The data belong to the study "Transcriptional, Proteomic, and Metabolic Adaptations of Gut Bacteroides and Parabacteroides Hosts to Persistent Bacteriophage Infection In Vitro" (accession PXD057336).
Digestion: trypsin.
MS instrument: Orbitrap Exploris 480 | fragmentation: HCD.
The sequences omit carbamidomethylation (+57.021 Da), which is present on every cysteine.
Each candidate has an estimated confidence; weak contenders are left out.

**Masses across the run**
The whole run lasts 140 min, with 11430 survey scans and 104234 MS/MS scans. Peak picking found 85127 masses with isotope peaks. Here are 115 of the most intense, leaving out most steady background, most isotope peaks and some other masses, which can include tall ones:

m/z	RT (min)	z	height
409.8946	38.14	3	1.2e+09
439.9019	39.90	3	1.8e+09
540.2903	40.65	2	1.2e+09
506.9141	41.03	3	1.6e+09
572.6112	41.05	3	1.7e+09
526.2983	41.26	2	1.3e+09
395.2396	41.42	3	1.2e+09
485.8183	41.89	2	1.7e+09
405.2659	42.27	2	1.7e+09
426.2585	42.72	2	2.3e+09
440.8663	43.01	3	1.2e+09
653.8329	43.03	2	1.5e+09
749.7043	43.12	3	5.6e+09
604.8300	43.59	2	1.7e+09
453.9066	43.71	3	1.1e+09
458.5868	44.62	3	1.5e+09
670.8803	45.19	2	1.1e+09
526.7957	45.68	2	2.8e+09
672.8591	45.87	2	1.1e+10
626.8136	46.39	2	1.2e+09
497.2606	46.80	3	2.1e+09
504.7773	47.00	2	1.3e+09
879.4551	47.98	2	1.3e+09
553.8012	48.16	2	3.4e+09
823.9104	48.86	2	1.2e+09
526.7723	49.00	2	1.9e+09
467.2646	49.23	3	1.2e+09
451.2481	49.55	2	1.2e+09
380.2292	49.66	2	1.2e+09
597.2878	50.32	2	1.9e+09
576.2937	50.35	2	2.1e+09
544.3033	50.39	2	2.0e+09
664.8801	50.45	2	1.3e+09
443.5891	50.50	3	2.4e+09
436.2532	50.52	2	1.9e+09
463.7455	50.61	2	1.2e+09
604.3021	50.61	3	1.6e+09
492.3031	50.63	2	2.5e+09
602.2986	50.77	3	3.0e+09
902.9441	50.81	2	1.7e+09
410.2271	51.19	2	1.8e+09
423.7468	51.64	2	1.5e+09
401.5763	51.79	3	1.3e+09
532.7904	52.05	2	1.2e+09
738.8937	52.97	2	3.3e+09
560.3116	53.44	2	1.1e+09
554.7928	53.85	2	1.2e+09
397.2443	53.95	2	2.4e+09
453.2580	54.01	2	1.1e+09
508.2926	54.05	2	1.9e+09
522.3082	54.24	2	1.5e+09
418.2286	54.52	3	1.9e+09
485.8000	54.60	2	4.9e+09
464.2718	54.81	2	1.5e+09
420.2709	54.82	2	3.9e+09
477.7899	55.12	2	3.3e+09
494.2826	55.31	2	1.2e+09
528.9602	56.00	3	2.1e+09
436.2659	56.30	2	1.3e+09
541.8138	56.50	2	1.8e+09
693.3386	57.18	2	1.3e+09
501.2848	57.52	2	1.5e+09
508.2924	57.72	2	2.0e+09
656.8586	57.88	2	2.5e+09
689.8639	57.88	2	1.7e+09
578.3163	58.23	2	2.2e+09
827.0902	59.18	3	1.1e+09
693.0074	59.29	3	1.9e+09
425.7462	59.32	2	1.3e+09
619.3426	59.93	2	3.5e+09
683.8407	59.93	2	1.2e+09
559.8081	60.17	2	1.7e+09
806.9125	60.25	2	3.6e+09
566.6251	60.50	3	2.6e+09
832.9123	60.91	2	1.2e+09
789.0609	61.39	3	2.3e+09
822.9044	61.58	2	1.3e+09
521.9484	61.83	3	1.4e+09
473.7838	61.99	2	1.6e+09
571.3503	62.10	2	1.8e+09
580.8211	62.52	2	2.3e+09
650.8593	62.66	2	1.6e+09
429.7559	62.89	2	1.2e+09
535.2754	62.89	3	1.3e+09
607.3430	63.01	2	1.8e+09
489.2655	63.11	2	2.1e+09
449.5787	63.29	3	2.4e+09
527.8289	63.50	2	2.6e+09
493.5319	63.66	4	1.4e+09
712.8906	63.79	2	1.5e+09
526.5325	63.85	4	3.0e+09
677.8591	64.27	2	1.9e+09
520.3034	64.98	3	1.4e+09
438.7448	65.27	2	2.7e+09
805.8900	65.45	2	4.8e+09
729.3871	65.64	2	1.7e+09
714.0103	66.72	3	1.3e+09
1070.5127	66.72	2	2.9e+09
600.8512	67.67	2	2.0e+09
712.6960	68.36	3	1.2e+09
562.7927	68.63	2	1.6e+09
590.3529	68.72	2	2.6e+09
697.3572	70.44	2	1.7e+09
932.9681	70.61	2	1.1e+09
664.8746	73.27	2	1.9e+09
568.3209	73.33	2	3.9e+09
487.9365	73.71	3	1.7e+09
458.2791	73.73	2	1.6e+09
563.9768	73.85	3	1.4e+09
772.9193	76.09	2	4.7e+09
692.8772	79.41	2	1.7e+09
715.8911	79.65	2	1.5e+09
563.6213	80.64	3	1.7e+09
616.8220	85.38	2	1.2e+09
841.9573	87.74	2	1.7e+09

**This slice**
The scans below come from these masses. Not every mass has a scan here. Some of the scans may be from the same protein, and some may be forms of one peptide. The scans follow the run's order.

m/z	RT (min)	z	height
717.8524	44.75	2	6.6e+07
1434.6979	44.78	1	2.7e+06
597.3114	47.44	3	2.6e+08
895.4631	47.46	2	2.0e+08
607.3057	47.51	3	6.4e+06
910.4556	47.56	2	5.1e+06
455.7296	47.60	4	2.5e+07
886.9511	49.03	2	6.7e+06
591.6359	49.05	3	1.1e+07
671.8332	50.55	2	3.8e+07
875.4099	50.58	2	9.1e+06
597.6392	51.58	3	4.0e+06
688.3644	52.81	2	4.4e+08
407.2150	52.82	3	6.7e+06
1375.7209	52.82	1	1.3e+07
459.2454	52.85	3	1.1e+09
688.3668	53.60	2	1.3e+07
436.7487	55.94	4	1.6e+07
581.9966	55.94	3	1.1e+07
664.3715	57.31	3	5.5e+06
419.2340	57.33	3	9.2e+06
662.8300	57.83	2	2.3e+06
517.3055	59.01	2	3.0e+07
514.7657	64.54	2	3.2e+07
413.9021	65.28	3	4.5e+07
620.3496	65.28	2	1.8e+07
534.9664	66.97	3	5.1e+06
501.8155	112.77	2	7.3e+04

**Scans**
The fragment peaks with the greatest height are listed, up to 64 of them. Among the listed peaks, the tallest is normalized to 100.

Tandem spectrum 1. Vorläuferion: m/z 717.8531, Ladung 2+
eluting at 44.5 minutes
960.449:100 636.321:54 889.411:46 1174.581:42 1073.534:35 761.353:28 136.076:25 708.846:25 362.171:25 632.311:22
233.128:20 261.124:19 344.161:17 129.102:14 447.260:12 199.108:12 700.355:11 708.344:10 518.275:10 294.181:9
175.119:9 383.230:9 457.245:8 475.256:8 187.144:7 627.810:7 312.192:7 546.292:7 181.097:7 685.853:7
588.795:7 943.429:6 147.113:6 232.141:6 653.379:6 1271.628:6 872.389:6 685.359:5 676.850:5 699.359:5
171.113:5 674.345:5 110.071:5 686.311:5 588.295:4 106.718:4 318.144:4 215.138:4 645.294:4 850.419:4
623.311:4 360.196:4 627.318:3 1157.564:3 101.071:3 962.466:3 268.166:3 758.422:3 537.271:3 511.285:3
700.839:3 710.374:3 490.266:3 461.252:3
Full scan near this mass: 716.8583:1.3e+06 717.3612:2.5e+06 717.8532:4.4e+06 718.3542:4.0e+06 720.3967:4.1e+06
Peak identities: 175.119 (y(1) +R), 232.141 (y(2) +G), 360.196 (y(3) +Q), 461.252 (y(4) +T), 632.311 (y(6) +NG), 761.353 (y(7) +E), 889.411 (y(8) +Q), 960.449 (y(9) +A), 1073.534 (y(10) +I), 537.271 (y(10)++), 1174.581 (y(11) +T), 1271.628 (y(12) +P), 636.321 (y(12)++), 261.124 (b(2) +YP), 362.171 (b(3) +T), 475.256 (b(4) +I), 546.292 (b(5) +A), 674.345 (b(6) +Q), 872.389 (y(8)-NH3), 943.429 (y(9)-NH3), 1157.564 (y(11)-NH3), 627.318 (y(12)-H2O++), 627.810 (y(12)-NH3++), 344.161 (b(3)-H2O), 457.245 (b(4)-H2O), 233.128 (a(2)), 447.260 (a(4)), 708.846 (precursor-H2O++), 171.113 (int PT-CO), 181.097 (int PT-H2O), 187.144 (int TI-CO), 199.108 (int PT), 215.138 (int TI), 294.181 (int PTI-H2O), 312.192 (int PTI), 383.230 (int PTIA), 511.285 (int PTIAQ), 101.071 (Q immonium), 136.076 (Y immonium)
Interpretation: YPTIAQENGTQGR
Assignment confidence: almost certain
Source protein: TonB-dependent receptor (HMPREF2531_05183, A0A139KNW7, Bacteroides intestinalis)

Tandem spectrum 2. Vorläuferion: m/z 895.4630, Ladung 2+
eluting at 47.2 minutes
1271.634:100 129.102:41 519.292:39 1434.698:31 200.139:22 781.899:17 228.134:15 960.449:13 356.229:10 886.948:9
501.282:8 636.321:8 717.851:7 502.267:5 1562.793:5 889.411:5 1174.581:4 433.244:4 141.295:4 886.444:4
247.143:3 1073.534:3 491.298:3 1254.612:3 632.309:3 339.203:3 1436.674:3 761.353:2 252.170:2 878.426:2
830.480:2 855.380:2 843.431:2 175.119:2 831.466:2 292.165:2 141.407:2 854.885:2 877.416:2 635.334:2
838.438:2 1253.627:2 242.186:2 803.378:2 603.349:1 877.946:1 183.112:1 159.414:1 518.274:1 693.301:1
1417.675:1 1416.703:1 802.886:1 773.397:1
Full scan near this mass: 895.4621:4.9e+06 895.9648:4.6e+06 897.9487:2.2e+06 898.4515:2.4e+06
Relative to scan 1, this peptide measures about 355.22 Da heavier. The peaks in common include that scan's y(6), y(7), y(8), y(9), y(10), y(11), y(12) and y(12)++. Moved by the same mass: that scan's b(4) to 830.480 (b(7) here).
Peak identities: 175.119 (y(1) +R), 632.309 (y(6)), 761.353 (y(7) +E), 889.411 (y(8) +Q), 960.449 (y(9) +A), 1073.534 (y(10) +I), 1174.581 (y(11) +T), 1271.634 (y(12) +P), 636.321 (y(12)++), 1434.698 (y(13) +Y), 717.851 (y(13)++), 1562.793 (y(14) +K), 781.899 (y(14)++), 838.438 (y(15)++ +I), 228.134 (b(2) +NI), 356.229 (b(3) +K), 519.292 (b(4) +Y), 830.480 (b(7) +PTI), 1253.627 (y(12)-H2O), 1254.612 (y(12)-NH3), 1417.675 (y(13)-NH3), 339.203 (b(3)-NH3), 501.282 (b(4)-H2O), 502.267 (b(4)-NH3), 200.139 (a(2)), 491.298 (a(4)), 886.948 (precursor-NH3++), 242.186 (int IK), 292.165 (int KY)
Interpretation: NIKYPTIAQENGTQGR
Assignment confidence: almost certain
Source protein: TonB-dependent receptor (HMPREF2531_05183, A0A139KNW7, Bacteroides intestinalis)

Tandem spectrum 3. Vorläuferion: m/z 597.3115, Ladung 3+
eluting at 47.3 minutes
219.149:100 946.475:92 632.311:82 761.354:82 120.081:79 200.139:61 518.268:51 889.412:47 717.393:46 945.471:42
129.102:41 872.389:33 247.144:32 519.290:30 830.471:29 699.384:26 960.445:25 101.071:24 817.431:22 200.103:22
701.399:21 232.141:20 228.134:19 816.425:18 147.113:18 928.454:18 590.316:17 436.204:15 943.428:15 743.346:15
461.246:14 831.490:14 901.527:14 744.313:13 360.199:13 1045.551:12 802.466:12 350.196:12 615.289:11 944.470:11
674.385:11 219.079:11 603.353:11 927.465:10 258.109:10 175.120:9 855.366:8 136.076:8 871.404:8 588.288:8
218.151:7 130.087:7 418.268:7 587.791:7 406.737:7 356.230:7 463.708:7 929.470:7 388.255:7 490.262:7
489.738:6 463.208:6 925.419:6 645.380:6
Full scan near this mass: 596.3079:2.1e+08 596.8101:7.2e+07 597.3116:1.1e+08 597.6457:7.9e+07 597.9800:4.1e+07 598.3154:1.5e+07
Same neutral mass as scan 2, at another charge and at about the same time. Shared peaks include that scan's b(3), b(4), b(7), y(1), y(6), y(7), y(8) and y(9).
Peak identities: 175.120 (y(1) +R), 232.141 (y(2) +G), 360.199 (y(3) +Q), 461.246 (y(4) +T), 518.268 (y(5) +G), 632.311 (y(6) +N), 761.354 (y(7) +E), 889.412 (y(8) +Q), 960.445 (y(9) +A), 587.791 (y(11)++ +TI), 228.134 (b(2) +NI), 356.230 (b(3) +K), 519.290 (b(4) +Y), 717.393 (b(6) +PT), 830.471 (b(7) +I), 615.289 (y(6)-NH3), 743.346 (y(7)-H2O), 871.404 (y(8)-H2O), 872.389 (y(8)-NH3), 436.204 (y(8)-H2O++), 943.428 (y(9)-NH3), 699.384 (b(6)-H2O), 350.196 (b(6)-H2O++), 406.737 (b(7)-H2O++), 200.139 (a(2)), 200.103 (int AQ), 258.109 (int QE), 101.071 (Q immonium), 136.076 (Y immonium), 588.288 (y(11)++ 13C)
Interpretation: NIKYPTIAQENGTQGR
Assignment confidence: almost certain
Source protein: TonB-dependent receptor (HMPREF2531_05183, A0A139KNW7, Bacteroides intestinalis)

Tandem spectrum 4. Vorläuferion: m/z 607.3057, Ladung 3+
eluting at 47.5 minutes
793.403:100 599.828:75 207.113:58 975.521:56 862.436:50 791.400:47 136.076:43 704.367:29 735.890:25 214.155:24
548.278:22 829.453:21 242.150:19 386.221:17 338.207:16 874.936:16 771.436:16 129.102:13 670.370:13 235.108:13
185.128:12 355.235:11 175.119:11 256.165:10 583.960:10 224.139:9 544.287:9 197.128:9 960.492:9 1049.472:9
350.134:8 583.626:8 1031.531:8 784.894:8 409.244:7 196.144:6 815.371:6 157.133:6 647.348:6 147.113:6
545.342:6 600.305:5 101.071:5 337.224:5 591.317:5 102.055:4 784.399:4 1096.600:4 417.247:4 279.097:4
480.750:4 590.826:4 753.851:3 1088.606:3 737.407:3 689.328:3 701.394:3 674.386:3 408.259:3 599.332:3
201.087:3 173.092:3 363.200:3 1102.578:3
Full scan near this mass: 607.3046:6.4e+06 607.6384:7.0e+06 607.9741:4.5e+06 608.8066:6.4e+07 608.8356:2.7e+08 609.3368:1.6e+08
Peak identities: 175.119 (y(1) +R), 417.247 (y(3) +LE), 545.342 (y(4) +K), 674.386 (y(5) +E), 771.436 (y(6) +P), 386.221 (y(6)++), 1096.600 (y(9) +PVE), 670.370 (y(11)++ +SR), 735.890 (y(12)++ +M), 793.403 (y(13)++ +D), 874.936 (y(14)++ +Y), 583.626 (y(14)+++), 235.108 (b(2) +AY), 350.134 (b(3) +D), 1049.472 (b(9)), 784.399 (y(13)-H2O++), 784.894 (y(13)-NH3++), 207.113 (a(2)), 102.055 (E immonium), 136.076 (Y immonium), 583.960 (y(14)+++ 13C)
Interpretation: AYDMSRPVEPEKLER
Assignment confidence: almost certain
Source protein: NAD(P)H nitroreductase (DW712_18200, A0A414L4K8, Bacteroides intestinalis)

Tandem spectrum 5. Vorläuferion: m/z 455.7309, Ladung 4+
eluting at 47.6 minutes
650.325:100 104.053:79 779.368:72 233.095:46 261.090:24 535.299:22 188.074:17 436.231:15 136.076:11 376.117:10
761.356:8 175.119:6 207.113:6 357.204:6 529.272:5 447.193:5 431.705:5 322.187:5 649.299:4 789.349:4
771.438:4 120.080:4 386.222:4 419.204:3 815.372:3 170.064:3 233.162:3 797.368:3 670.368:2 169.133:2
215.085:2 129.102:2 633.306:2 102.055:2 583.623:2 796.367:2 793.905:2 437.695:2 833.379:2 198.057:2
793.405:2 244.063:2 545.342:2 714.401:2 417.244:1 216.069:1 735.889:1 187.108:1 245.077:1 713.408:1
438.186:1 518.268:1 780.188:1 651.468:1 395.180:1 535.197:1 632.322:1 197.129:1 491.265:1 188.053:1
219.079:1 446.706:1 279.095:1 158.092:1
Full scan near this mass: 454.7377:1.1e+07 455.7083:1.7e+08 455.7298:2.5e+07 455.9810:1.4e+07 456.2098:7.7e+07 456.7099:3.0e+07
The same neutral mass as scan 4, at another charge and at about the same time. Recurring here: scan 4's y(3), y(4), y(6), y(6)++, y(11)++, y(12)++, y(13)++ and y(14)+++.
Peak identities: 175.119 (y(1) +R), 417.244 (y(3) +LE), 545.342 (y(4) +K), 771.438 (y(6) +PE), 386.222 (y(6)++), 670.368 (y(11)++), 735.889 (y(12)++ +M), 793.405 (y(13)++ +D), 529.272 (y(13)+++), 583.623 (y(14)+++ +Y), 158.092 (y(1)-NH3), 207.113 (a(2)), 102.055 (E immonium), 104.053 (M immonium), 136.076 (Y immonium), 793.905 (y(13)++ 13C)
Interpretation: AYDMSRPVEPEKLER
Assignment confidence: almost certain
Source protein: NAD(P)H nitroreductase (DW712_18200, A0A414L4K8, Bacteroides intestinalis)
Probably mixed in: MEDVNFR (2+), giving 261.090 (b(2)), 322.187 (y(2)), 376.117 (b(3)), 436.231 (y(3)), 535.299 (y(4)), 650.325 (y(5)), 779.368 (y(6))

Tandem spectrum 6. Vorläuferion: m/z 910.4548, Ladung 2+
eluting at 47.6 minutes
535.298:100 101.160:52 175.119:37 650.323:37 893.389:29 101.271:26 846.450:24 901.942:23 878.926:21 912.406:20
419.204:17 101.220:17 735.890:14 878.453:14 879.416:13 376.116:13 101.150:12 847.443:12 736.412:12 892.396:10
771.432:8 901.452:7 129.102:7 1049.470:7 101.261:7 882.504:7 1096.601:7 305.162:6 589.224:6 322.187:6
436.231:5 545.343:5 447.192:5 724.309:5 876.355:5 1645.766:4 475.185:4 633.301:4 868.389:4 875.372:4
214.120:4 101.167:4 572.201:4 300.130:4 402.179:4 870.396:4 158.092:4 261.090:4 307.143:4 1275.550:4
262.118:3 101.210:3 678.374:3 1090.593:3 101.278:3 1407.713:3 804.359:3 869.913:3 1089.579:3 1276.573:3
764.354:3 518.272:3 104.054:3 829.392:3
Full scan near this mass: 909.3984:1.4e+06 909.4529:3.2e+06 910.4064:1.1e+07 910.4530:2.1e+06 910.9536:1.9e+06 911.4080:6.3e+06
The same neutral mass as scan 4, in a different charge state and at about the same time. The peaks in common include that scan's b(9), y(1), y(4), y(6), y(9) and y(12)++.
Peak identities: 175.119 (y(1) +R), 545.343 (y(4) +KLE), 771.432 (y(6) +PE), 1096.601 (y(9) +PVE), 735.890 (y(12)++ +MSR), 724.309 (b(6)), 1049.470 (b(9) +PVE), 1275.550 (b(11) +PE), 1645.766 (b(14) +KLE), 158.092 (y(1)-NH3), 402.179 (b(7)-H2O++), 901.452 (precursor-H2O++), 901.942 (precursor-NH3++), 104.054 (M immonium)
Interpretation: AYDMSRPVEPEKLER
Assignment confidence: highly likely
Source protein: NAD(P)H nitroreductase (DW712_18200, A0A414L4K8, Bacteroides intestinalis)

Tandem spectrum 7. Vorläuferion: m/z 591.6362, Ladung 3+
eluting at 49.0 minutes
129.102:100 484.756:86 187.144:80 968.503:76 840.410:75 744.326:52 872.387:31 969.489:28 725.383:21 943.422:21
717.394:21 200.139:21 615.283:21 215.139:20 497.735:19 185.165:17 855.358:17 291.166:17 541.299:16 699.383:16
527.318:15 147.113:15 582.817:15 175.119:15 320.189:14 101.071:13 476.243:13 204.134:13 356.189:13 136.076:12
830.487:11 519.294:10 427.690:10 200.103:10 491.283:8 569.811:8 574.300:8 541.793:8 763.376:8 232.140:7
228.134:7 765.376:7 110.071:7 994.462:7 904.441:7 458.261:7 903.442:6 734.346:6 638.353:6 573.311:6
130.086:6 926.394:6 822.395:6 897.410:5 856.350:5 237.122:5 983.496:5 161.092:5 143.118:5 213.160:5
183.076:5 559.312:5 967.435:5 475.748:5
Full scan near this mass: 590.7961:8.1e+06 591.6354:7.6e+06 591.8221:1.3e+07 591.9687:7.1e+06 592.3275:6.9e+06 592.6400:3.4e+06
Peak identities: 175.119 (y(1) +R), 232.140 (y(2) +G), 615.283 (y(6)), 744.326 (y(7) +E), 872.387 (y(8) +Q), 943.422 (y(9) +A), 228.134 (b(2) +NI), 519.294 (b(4) +KY), 717.394 (b(6) +PT), 855.358 (y(8)-NH3), 427.690 (y(8)-H2O++), 926.394 (y(9)-NH3), 699.383 (b(6)-H2O), 200.139 (a(2)), 101.071 (Q immonium), 136.076 (Y immonium)
Interpretation: NIKYPTIAQEN(-17.03)GTQGR
Assignment confidence: about even
Close rivals: NIKYPTIAQENGTQ(-17.03)GR (less likely)
The fragments leave the site open.
Source protein: TonB-dependent receptor (HMPREF2531_05183, A0A139KNW7, Bacteroides intestinalis), if the peptide is right

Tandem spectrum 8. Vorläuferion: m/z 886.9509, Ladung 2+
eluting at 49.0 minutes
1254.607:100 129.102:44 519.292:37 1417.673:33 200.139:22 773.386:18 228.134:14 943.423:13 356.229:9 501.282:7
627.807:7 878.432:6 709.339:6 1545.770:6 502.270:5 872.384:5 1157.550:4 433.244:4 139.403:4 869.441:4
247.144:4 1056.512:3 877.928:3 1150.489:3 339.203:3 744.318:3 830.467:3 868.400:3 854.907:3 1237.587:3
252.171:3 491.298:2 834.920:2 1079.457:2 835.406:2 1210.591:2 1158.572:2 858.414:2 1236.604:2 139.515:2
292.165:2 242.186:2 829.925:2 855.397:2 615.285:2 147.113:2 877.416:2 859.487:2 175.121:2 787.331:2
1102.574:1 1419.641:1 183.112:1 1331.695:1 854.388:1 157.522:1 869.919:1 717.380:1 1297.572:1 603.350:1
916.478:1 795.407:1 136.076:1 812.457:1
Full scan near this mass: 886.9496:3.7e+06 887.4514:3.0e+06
Peak identities: 175.121 (y(1) +R), 615.285 (y(6)), 872.384 (y(8) +QE), 943.423 (y(9) +A), 1056.512 (y(10) +I), 1157.550 (y(11) +T), 1254.607 (y(12) +P), 627.807 (y(12)++), 1417.673 (y(13) +Y), 709.339 (y(13)++), 1545.770 (y(14) +K), 773.386 (y(14)++), 829.925 (y(15)++ +I), 228.134 (b(2) +NI), 356.229 (b(3) +K), 519.292 (b(4) +Y), 830.467 (b(7) +PTI), 1236.604 (y(12)-H2O), 1237.587 (y(12)-NH3), 339.203 (b(3)-NH3), 501.282 (b(4)-H2O), 502.270 (b(4)-NH3), 812.457 (b(7)-H2O), 200.139 (a(2)), 491.298 (a(4)), 878.432 (precursor-NH3++), 242.186 (int IK), 292.165 (int KY), 136.076 (Y immonium)
Interpretation: NIKYPTIAQEN(-17.03)GTQGR
Assignment confidence: about even
Close rivals: NIKYPTIAQENGTQ(-17.03)GR (less likely)
The fragments leave the site open.
Source protein: TonB-dependent receptor (HMPREF2531_05183, A0A139KNW7, Bacteroides intestinalis), if the peptide is right

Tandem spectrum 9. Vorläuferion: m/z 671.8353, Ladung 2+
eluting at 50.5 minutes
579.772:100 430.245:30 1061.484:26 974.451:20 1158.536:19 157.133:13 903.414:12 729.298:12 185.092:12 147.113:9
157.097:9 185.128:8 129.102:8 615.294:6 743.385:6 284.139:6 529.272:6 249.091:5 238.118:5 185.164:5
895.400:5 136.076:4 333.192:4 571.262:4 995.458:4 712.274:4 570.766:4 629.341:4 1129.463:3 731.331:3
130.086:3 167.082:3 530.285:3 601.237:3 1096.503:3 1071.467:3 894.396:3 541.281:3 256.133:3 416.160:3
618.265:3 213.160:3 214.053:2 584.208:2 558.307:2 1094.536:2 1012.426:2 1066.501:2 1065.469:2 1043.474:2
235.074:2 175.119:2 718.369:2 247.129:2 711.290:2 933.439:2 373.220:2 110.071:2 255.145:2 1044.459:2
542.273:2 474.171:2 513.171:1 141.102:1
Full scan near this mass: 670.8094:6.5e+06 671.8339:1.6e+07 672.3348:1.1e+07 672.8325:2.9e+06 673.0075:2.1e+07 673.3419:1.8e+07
Peak identities: 147.113 (y(1) +K), 333.192 (y(2) +W), 430.245 (y(3) +P), 558.307 (y(4) +Q), 629.341 (y(5) +A), 743.385 (y(6) +N), 903.414 (y(7) +C), 974.451 (y(8) +A), 1061.484 (y(9) +S), 1158.536 (y(10) +P), 579.772 (y(10)++), 615.294 (y(11)++ +A), 185.128 (b(2) +LA), 129.102 (y(1)-H2O), 130.086 (y(1)-NH3), 541.281 (y(4)-NH3), 1043.474 (y(9)-H2O), 1044.459 (y(9)-NH3), 570.766 (y(10)-H2O++), 571.262 (y(10)-NH3++), 157.133 (a(2)), 157.097 (int PS-CO), 167.082 (int PS-H2O), 185.092 (int PS), 284.139 (int PW), 416.160 (int PSAC), 601.237 (int PSACNA)
Interpretation: LAPSACNAQPWK
Assignment confidence: almost certain
Source protein: NAD(P)H nitroreductase (DW712_18200, A0A414L4K8, Bacteroides intestinalis)

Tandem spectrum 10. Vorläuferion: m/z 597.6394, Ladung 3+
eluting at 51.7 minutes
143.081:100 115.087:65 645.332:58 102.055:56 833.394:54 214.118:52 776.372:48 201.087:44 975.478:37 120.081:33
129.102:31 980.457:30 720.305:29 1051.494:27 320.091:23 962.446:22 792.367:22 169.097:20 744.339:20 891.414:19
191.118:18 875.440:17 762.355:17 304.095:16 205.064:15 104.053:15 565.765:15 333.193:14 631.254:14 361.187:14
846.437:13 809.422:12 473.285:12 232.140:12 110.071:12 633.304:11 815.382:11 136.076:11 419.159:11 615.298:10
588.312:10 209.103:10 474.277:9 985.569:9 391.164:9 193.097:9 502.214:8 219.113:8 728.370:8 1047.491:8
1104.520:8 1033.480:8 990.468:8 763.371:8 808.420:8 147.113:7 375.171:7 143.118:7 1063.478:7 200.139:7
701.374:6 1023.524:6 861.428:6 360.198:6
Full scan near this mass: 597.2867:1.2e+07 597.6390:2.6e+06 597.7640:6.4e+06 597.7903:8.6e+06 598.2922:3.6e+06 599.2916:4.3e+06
Peak identities: nothing assigned
Interpretation: unassigned

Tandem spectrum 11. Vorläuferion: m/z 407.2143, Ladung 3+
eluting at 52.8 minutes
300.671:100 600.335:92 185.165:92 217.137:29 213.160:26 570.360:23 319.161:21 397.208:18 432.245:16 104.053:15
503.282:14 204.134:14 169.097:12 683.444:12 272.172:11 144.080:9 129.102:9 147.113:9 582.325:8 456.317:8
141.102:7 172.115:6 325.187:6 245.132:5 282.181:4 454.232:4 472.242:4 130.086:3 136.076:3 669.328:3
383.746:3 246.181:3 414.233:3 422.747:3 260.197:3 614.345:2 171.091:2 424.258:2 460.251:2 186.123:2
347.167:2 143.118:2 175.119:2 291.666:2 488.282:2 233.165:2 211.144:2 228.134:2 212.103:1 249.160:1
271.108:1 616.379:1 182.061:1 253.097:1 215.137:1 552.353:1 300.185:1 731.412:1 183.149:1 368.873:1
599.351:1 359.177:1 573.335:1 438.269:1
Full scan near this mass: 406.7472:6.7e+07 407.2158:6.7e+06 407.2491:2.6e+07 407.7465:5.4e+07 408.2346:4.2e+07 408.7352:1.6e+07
Peak identities: 175.119 (y(1) +R), 488.282 (y(4) +EAL), 616.379 (y(5) +K), 731.412 (y(6) +D), 422.747 (y(7)++ +L), 368.873 (y(9)+++ +PY), 599.351 (y(5)-NH3), 414.233 (y(7)-NH3++), 136.076 (Y immonium)
Interpretation: DPYLDKEALR
Assignment confidence: more likely than not
Close rivals: MGEREIAEGVK via the M+1 peak (less likely)
The fragments do not clearly separate these candidates.
Source protein: TonB-dependent receptor (HMPREF2531_05183, A0A139KNW7, Bacteroides intestinalis), if the peptide is right

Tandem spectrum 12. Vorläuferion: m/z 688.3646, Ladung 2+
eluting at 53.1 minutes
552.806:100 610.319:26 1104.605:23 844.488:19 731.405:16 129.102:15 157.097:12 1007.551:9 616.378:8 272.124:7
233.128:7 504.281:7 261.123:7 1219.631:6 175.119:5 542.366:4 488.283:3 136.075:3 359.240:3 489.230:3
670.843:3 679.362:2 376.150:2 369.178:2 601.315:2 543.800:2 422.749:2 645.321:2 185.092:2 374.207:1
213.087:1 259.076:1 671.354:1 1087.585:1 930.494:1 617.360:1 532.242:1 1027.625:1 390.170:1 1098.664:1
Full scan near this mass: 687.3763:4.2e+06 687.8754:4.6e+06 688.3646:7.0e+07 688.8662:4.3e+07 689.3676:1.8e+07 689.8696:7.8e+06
Peak identities: 175.119 (y(1) +R), 359.240 (y(3) +AL), 488.283 (y(4) +E), 616.378 (y(5) +K), 731.405 (y(6) +D), 844.488 (y(7) +L), 422.749 (y(7)++), 1007.551 (y(8) +Y), 504.281 (y(8)++), 1104.605 (y(9) +P), 552.806 (y(9)++), 1219.631 (y(10) +D), 610.319 (y(10)++), 157.097 (b(2) +GV), 272.124 (b(3) +D), 369.178 (b(4) +P), 532.242 (b(5) +Y), 645.321 (b(6) +L), 1087.585 (y(9)-NH3), 543.800 (y(9)-H2O++), 129.102 (a(2)), 679.362 (precursor-H2O++), 185.092 (int DP-CO), 213.087 (int DP), 233.128 (int PY-CO), 261.123 (int PY), 374.207 (int PYL), 376.150 (int DPY), 136.075 (Y immonium)
Interpretation: GVDPYLDKEALR
Assignment confidence: almost certain
Source protein: TonB-dependent receptor (HMPREF2531_05183, A0A139KNW7, Bacteroides intestinalis)

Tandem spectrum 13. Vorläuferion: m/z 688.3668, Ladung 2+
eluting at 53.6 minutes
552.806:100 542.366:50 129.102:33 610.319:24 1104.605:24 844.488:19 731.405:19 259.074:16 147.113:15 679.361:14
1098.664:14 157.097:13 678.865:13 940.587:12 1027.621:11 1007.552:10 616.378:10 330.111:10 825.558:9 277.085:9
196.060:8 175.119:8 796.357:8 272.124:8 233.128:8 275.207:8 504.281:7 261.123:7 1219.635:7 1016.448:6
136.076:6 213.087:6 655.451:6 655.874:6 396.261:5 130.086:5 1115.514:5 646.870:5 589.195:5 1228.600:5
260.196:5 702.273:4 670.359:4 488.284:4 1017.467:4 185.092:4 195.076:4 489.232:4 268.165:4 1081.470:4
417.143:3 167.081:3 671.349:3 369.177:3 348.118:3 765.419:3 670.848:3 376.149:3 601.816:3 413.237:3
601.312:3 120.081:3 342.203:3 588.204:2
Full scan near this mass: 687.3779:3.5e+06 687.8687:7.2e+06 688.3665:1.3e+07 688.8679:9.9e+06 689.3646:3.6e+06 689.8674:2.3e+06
The same precursor as scan 12 and at about the same time. Recurring here: that scan's y(6), y(7), y(8), y(8)++, y(9), y(9)++, y(10) and y(10)++.
Peak identities: 175.119 (y(1) +R), 488.284 (y(4) +EAL), 616.378 (y(5) +K), 731.405 (y(6) +D), 844.488 (y(7) +L), 1007.552 (y(8) +Y), 504.281 (y(8)++), 1104.605 (y(9) +P), 552.806 (y(9)++), 1219.635 (y(10) +D), 610.319 (y(10)++), 157.097 (b(2) +GV), 272.124 (b(3) +D), 369.177 (b(4) +P), 601.312 (b(11)++), 129.102 (a(2)), 679.361 (precursor-H2O++), 185.092 (int DP-CO), 213.087 (int DP), 233.128 (int PY-CO), 261.123 (int PY), 376.149 (int DPY), 489.232 (int DPYL), 136.076 (Y immonium), 601.816 (b(11)++ 13C)
Interpretation: GVDPYLDKEALR
Assignment confidence: almost certain
Source protein: TonB-dependent receptor (HMPREF2531_05183, A0A139KNW7, Bacteroides intestinalis)

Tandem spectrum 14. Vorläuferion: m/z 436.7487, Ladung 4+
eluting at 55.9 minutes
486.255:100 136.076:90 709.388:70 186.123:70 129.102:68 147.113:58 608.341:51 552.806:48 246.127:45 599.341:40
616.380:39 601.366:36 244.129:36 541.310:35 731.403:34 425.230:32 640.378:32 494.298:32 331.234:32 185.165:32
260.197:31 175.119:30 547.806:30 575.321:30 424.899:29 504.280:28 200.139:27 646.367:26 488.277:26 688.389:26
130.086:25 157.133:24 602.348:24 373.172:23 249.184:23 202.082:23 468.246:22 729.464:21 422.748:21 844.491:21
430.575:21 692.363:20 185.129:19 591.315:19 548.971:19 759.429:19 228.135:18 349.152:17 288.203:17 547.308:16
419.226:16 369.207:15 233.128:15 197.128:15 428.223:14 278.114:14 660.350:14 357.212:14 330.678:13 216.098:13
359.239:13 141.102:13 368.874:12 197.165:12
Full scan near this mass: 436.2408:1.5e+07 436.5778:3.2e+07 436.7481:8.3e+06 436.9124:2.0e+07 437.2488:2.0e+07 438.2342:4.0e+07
Compared with scan 13, the neutral mass is about 368.25 Da heavier. Shared peaks include that scan's y(1), y(4), y(5), y(6), y(7), y(8)++ and y(9)++. Shifted by that mass: that scan's b(3) to 640.378 (b(6) here).
Peak identities: 175.119 (y(1) +R), 288.203 (y(2) +L), 359.239 (y(3) +A), 488.277 (y(4) +E), 616.380 (y(5) +K), 731.403 (y(6) +D), 844.491 (y(7) +L), 422.748 (y(7)++), 504.280 (y(8)++ +Y), 552.806 (y(9)++ +P), 368.874 (y(9)+++), 548.971 (y(14)+++), 640.378 (b(6)), 185.165 (a(2)), 357.212 (int LDK), 373.172 (int DKE), 428.223 (int RGVD), 486.255 (int LDKE), 136.076 (Y immonium), 369.207 (y(9)+++ 13C)
Interpretation: VIRGVDPYLDKEALR
Assignment confidence: highly likely
Close rivals: VLRGVDPYLDKEALR (less likely)
Mass alone cannot separate the I and L versions.
Source protein: TonB-dependent receptor (HMPREF2531_05183, A0A139KNW7, Bacteroides intestinalis)

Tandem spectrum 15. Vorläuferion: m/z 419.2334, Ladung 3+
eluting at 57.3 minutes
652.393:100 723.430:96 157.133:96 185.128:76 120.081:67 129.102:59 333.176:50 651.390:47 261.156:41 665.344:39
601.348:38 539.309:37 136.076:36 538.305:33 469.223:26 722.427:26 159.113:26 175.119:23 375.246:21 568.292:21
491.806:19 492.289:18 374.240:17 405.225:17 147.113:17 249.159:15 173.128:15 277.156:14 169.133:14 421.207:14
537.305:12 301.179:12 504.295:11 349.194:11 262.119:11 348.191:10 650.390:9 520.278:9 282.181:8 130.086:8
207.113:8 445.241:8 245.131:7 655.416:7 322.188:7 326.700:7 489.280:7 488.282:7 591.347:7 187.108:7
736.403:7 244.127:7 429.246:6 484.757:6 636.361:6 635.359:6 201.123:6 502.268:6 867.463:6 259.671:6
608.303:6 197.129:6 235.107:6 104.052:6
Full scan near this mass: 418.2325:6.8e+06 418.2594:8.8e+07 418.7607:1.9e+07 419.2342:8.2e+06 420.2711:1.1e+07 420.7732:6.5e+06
Peak identities: 175.119 (y(1) +R), 322.188 (y(2) +F), 469.223 (y(3) +M(+15.99)), 568.292 (y(4) +V), 665.344 (y(5) +P), 333.176 (y(5)++), 591.347 (b(5)), 405.225 (y(3)-CH4SO), 504.295 (y(4)-CH4SO), 601.348 (y(5)-CH4SO), 301.179 (y(5)-CH4SO++), 104.052 (M immonium), 120.081 (F immonium), 136.076 (Y immonium)
Interpretation: VKYTVPVM(+15.99)FR
Assignment confidence: almost certain
Source protein: TonB-dependent receptor (HMPREF2531_05183, A0A139KNW7, Bacteroides intestinalis)
Probably mixed in: FNFIKYPNSK (3+), giving 147.113 (y(1)), 262.119 (b(2)), 348.191 (y(3)), 445.241 (y(4)), 608.303 (y(5)), 736.403 (y(6))

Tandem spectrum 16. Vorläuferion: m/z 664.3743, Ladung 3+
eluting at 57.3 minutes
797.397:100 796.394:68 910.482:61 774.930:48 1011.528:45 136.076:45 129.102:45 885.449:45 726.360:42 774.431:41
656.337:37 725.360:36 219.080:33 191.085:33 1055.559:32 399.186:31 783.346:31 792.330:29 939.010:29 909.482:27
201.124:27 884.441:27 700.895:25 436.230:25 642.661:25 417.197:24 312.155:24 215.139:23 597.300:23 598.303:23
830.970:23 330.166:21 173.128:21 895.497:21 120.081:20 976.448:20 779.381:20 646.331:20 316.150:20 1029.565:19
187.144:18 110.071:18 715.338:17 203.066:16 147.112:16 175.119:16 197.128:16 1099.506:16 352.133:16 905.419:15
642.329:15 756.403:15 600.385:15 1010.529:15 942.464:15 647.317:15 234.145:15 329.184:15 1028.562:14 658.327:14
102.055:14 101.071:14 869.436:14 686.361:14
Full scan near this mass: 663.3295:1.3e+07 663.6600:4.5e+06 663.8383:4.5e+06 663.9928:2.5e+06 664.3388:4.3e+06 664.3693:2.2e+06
Peak identities: nothing assigned
Interpretation: no confident match

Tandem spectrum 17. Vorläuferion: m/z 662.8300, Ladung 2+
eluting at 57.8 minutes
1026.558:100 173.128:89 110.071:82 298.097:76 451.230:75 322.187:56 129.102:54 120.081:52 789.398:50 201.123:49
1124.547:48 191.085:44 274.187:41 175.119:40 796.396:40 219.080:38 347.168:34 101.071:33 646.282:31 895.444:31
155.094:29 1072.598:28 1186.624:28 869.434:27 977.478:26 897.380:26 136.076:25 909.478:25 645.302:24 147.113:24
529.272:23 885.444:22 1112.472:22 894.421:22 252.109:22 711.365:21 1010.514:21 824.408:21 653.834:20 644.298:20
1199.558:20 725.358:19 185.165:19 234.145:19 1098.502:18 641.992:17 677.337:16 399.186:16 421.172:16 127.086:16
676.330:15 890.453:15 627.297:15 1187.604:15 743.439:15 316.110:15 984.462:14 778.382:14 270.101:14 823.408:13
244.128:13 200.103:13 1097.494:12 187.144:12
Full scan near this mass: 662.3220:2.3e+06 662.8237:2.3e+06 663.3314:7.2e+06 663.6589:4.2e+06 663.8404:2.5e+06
Peak identities: 147.113 (y(1) +K), 234.145 (y(2) +S), 789.398 (y(7)), 890.453 (y(8) +T), 977.478 (y(9) +S), 1124.547 (y(10) +F), 201.123 (b(2) +TV), 129.102 (y(1)-H2O), 173.128 (a(2)), 653.834 (precursor-H2O++), 120.081 (F immonium)
Interpretation: TVFSTPDTEISK
Assignment confidence: more likely than not
Source protein: alpha-L-rhamnosidase (DWX27_22575, A0AAQ0LJD1, Bacteroides intestinalis), if the peptide is right
Probably mixed in: M(+15.99)ATIDKLTNDGTYSNLSK (3+), giving 219.080 (b(2)), 676.330 (b(6)), 711.365 (y(6)), 869.434 (y(8)), 984.462 (y(9)), 1098.502 (y(10)), 1199.558 (y(11))

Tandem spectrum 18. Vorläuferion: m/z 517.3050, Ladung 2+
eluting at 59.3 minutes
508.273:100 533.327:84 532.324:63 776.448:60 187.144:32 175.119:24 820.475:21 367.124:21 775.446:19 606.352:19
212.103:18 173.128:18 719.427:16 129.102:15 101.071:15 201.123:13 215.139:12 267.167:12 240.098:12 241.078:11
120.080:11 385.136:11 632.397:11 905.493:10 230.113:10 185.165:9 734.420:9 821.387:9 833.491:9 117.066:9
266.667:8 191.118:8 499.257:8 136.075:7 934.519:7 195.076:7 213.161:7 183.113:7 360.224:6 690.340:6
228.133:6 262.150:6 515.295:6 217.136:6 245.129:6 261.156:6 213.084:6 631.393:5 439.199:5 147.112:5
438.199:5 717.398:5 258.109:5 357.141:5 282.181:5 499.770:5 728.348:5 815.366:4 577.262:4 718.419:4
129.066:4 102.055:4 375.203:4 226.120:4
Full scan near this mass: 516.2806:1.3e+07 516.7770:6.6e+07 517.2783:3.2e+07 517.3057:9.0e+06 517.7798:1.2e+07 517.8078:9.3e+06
Peak identities: 147.112 (y(1) +K), 261.156 (y(2) +N), 360.224 (y(3) +V), 606.352 (y(5) +FV), 734.420 (y(6) +Q), 833.491 (y(7) +V), 934.519 (y(8) +T), 201.123 (b(2) +VT), 129.102 (y(1)-H2O), 717.398 (y(6)-NH3), 183.113 (b(2)-H2O), 282.181 (b(3)-H2O), 173.128 (a(2)), 101.071 (Q immonium), 120.080 (F immonium)
Interpretation: VTVQFVVNK
Assignment confidence: highly likely
Source protein: TonB-dependent receptor (HMPREF2531_05183, A0A139KNW7, Bacteroides intestinalis)
Probably mixed in: QEGSVPFIR (2+), giving 175.119 (y(1)), 258.109 (b(2)), 532.324 (y(4)), 631.393 (y(5)), 718.419 (y(6)), 775.446 (y(7))

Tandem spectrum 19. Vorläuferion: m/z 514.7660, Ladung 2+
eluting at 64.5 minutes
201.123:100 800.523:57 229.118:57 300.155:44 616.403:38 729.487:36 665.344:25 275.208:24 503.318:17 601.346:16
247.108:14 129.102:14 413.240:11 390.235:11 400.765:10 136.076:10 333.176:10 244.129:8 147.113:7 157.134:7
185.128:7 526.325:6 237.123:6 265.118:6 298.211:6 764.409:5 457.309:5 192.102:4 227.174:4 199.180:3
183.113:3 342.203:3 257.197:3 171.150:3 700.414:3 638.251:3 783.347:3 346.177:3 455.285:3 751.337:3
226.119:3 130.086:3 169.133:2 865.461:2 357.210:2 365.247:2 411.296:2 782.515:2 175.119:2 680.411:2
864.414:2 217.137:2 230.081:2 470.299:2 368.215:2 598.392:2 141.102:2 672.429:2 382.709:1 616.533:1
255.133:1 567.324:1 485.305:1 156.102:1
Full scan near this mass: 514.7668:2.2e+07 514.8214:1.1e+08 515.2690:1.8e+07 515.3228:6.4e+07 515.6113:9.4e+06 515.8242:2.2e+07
Relative to scan 15, the neutral mass is about 227.16 Da lighter. The peaks in common include scan 15's y(1), y(5) and y(5)++.
Peak identities: 175.119 (y(1) +R), 665.344 (y(5)), 333.176 (y(5)++), 764.409 (y(6) +V), 382.709 (y(6)++), 865.461 (y(7) +T), 265.118 (b(2) +YT), 601.346 (y(5)-CH4SO), 700.414 (y(6)-CH4SO), 247.108 (b(2)-H2O), 346.177 (b(3)-H2O), 237.123 (a(2)), 136.076 (Y immonium)
Interpretation: YTVPVM(+15.99)FR
Assignment confidence: highly likely
Source protein: TonB-dependent receptor (HMPREF2531_05183, A0A139KNW7, Bacteroides intestinalis)
Probably mixed in: DLALLIDKK (2+), giving 147.113 (y(1)), 229.118 (b(2)), 275.208 (y(2)), 300.155 (b(3)), 390.235 (y(3)), 413.240 (b(4)), 503.318 (y(4)), 526.325 (b(5)), 616.403 (y(5)), 729.487 (y(6)), 800.523 (y(7))

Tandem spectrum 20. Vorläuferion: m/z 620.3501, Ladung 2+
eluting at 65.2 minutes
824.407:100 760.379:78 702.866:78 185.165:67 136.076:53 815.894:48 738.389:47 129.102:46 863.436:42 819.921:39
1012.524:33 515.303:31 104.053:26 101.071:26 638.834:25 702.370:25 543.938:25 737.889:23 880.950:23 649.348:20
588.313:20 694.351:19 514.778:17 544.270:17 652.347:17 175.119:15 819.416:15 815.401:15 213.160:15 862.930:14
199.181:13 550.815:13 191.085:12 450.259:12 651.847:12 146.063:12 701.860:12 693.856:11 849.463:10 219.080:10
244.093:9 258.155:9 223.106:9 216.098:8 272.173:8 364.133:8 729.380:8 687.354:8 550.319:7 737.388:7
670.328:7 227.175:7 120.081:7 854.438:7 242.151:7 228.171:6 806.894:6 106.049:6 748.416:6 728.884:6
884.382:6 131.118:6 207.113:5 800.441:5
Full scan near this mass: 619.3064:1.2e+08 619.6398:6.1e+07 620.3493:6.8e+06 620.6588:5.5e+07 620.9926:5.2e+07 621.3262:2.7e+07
Peak identities: 175.119 (y(1) +R), 649.348 (y(5)), 748.416 (y(6) +V), 849.463 (y(7) +T), 1012.524 (y(8) +Y), 228.171 (b(2) +VK), 104.053 (M immonium), 120.081 (F immonium), 136.076 (Y immonium)
Interpretation: VKYTVPVMFR
Assignment confidence: highly likely
Source protein: TonB-dependent receptor (HMPREF2531_05183, A0A139KNW7, Bacteroides intestinalis)

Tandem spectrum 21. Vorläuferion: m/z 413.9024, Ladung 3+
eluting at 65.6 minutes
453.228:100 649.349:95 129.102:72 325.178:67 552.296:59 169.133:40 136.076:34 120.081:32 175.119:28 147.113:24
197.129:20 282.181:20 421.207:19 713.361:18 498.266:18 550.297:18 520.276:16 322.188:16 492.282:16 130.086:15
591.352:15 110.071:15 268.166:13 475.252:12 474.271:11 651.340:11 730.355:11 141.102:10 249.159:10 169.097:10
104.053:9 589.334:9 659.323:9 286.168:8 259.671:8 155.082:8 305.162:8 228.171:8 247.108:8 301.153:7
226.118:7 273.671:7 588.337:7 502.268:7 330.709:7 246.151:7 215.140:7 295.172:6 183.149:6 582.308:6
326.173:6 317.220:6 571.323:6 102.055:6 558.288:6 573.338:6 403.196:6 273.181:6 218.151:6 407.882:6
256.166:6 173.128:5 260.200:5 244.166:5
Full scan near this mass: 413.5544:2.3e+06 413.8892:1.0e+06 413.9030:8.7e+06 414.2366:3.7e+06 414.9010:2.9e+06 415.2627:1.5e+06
Same neutral mass as scan 20, at another charge and at about the same time. The peaks in common include that scan's b(2), y(1) and y(5).
Peak identities: 175.119 (y(1) +R), 322.188 (y(2) +F), 453.228 (y(3) +M), 552.296 (y(4) +V), 649.349 (y(5) +P), 325.178 (y(5)++), 228.171 (b(2) +VK), 492.282 (b(4) +YT), 591.352 (b(5) +V), 305.162 (y(2)-NH3), 474.271 (b(4)-H2O), 475.252 (b(4)-NH3), 573.338 (b(5)-H2O), 169.133 (int VP-CO), 197.129 (int VP), 104.053 (M immonium), 120.081 (F immonium), 136.076 (Y immonium)
Interpretation: VKYTVPVMFR
Assignment confidence: almost certain
Source protein: TonB-dependent receptor (HMPREF2531_05183, A0A139KNW7, Bacteroides intestinalis)

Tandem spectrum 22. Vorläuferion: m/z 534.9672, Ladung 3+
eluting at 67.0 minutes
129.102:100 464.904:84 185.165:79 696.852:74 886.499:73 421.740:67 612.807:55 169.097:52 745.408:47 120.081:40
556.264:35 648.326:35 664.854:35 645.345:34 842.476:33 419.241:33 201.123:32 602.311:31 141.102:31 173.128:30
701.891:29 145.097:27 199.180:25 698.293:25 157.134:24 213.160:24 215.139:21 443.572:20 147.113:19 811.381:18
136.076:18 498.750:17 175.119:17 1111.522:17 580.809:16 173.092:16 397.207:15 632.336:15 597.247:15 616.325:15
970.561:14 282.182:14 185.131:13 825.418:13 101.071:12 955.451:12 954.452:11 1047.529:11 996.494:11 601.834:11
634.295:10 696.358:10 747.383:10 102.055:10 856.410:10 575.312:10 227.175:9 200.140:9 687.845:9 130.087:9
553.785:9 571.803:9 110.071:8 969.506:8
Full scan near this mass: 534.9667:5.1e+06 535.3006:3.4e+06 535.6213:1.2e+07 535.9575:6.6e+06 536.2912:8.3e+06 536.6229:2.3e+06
Peak identities: 175.119 (y(1) +R), 886.499 (y(8)), 601.834 (y(11)++ +GMK), 645.345 (y(12)++ +S), 701.891 (y(13)++ +L), 745.408 (y(14)++ +S), 201.123 (b(2) +IS), 173.128 (a(2)), 102.055 (E immonium)
Interpretation: ISLSGMKPGTEITLR
Assignment confidence: highly likely
Source protein: alpha-L-rhamnosidase (DWX27_22575, A0AAQ0LJD1, Bacteroides intestinalis)

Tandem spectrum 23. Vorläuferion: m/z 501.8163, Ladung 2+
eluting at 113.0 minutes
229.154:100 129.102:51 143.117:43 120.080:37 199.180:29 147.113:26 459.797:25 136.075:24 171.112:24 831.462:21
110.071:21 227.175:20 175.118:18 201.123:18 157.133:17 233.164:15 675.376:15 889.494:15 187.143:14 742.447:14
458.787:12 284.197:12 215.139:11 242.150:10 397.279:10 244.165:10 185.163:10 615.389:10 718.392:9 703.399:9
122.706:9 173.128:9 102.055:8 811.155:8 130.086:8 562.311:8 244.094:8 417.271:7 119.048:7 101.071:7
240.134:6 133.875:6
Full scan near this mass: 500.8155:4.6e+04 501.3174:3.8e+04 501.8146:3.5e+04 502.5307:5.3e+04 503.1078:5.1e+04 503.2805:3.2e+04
Peak identities: nothing assigned
Interpretation: unassigned

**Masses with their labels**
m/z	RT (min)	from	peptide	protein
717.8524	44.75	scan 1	YPTIAQENGTQGR	TonB-dependent receptor (A0A139KNW7)
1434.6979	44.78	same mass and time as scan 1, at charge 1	YPTIAQENGTQGR	TonB-dependent receptor (A0A139KNW7)
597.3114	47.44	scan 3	NIKYPTIAQENGTQGR	TonB-dependent receptor (A0A139KNW7)
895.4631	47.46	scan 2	NIKYPTIAQENGTQGR	TonB-dependent receptor (A0A139KNW7)
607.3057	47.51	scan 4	AYDMSRPVEPEKLER	NAD(P)H nitroreductase (A0A414L4K8)
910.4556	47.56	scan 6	AYDMSRPVEPEKLER	NAD(P)H nitroreductase (A0A414L4K8)
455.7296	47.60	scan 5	AYDMSRPVEPEKLER	NAD(P)H nitroreductase (A0A414L4K8)
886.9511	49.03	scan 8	NIKYPTIAQEN(-17.03)GTQGR (only a guess)	TonB-dependent receptor (A0A139KNW7), if the peptide is right
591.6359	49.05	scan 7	NIKYPTIAQEN(-17.03)GTQGR (only a guess)	TonB-dependent receptor (A0A139KNW7), if the peptide is right
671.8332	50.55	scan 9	LAPSACNAQPWK	NAD(P)H nitroreductase (A0A414L4K8)
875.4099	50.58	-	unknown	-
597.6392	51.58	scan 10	unknown	-
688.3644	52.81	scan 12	GVDPYLDKEALR	TonB-dependent receptor (A0A139KNW7)
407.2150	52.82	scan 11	DPYLDKEALR (uncertain)	TonB-dependent receptor (A0A139KNW7), if the peptide is right
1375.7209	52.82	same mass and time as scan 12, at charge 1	GVDPYLDKEALR	TonB-dependent receptor (A0A139KNW7)
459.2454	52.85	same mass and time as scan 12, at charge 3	GVDPYLDKEALR	TonB-dependent receptor (A0A139KNW7)
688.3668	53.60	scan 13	GVDPYLDKEALR	TonB-dependent receptor (A0A139KNW7)
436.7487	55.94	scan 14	VIRGVDPYLDKEALR	TonB-dependent receptor (A0A139KNW7)
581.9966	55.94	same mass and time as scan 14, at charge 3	VIRGVDPYLDKEALR	TonB-dependent receptor (A0A139KNW7)
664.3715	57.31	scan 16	unknown	-
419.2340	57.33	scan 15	VKYTVPVM(+15.99)FR	TonB-dependent receptor (A0A139KNW7)
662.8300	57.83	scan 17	TVFSTPDTEISK (uncertain)	alpha-L-rhamnosidase (A0AAQ0LJD1), if the peptide is right
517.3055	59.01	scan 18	VTVQFVVNK	TonB-dependent receptor (A0A139KNW7)
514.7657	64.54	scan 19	YTVPVM(+15.99)FR	TonB-dependent receptor (A0A139KNW7)
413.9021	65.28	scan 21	VKYTVPVMFR	TonB-dependent receptor (A0A139KNW7)
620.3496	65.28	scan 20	VKYTVPVMFR	TonB-dependent receptor (A0A139KNW7)
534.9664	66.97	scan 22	ISLSGMKPGTEITLR	alpha-L-rhamnosidase (A0AAQ0LJD1)
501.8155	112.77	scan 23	unknown	-

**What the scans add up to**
- Scans 1, 2, 3, 12, 13, 14, 15, 18, 19, 20 and 21: 7 peptides of TonB-dependent receptor (HMPREF2531_05183, A0A139KNW7, Bacteroides intestinalis). These scans cover residues 150-174, 183-197 and 217-226 of its 228 residues. Scans 7, 8 and 11 may belong here too.
- Scans 4, 5, 6 and 9: 2 peptides of NAD(P)H nitroreductase (DW712_18200, A0A414L4K8, Bacteroides intestinalis). These scans cover residues 16-30 and 37-48 of its 179 residues.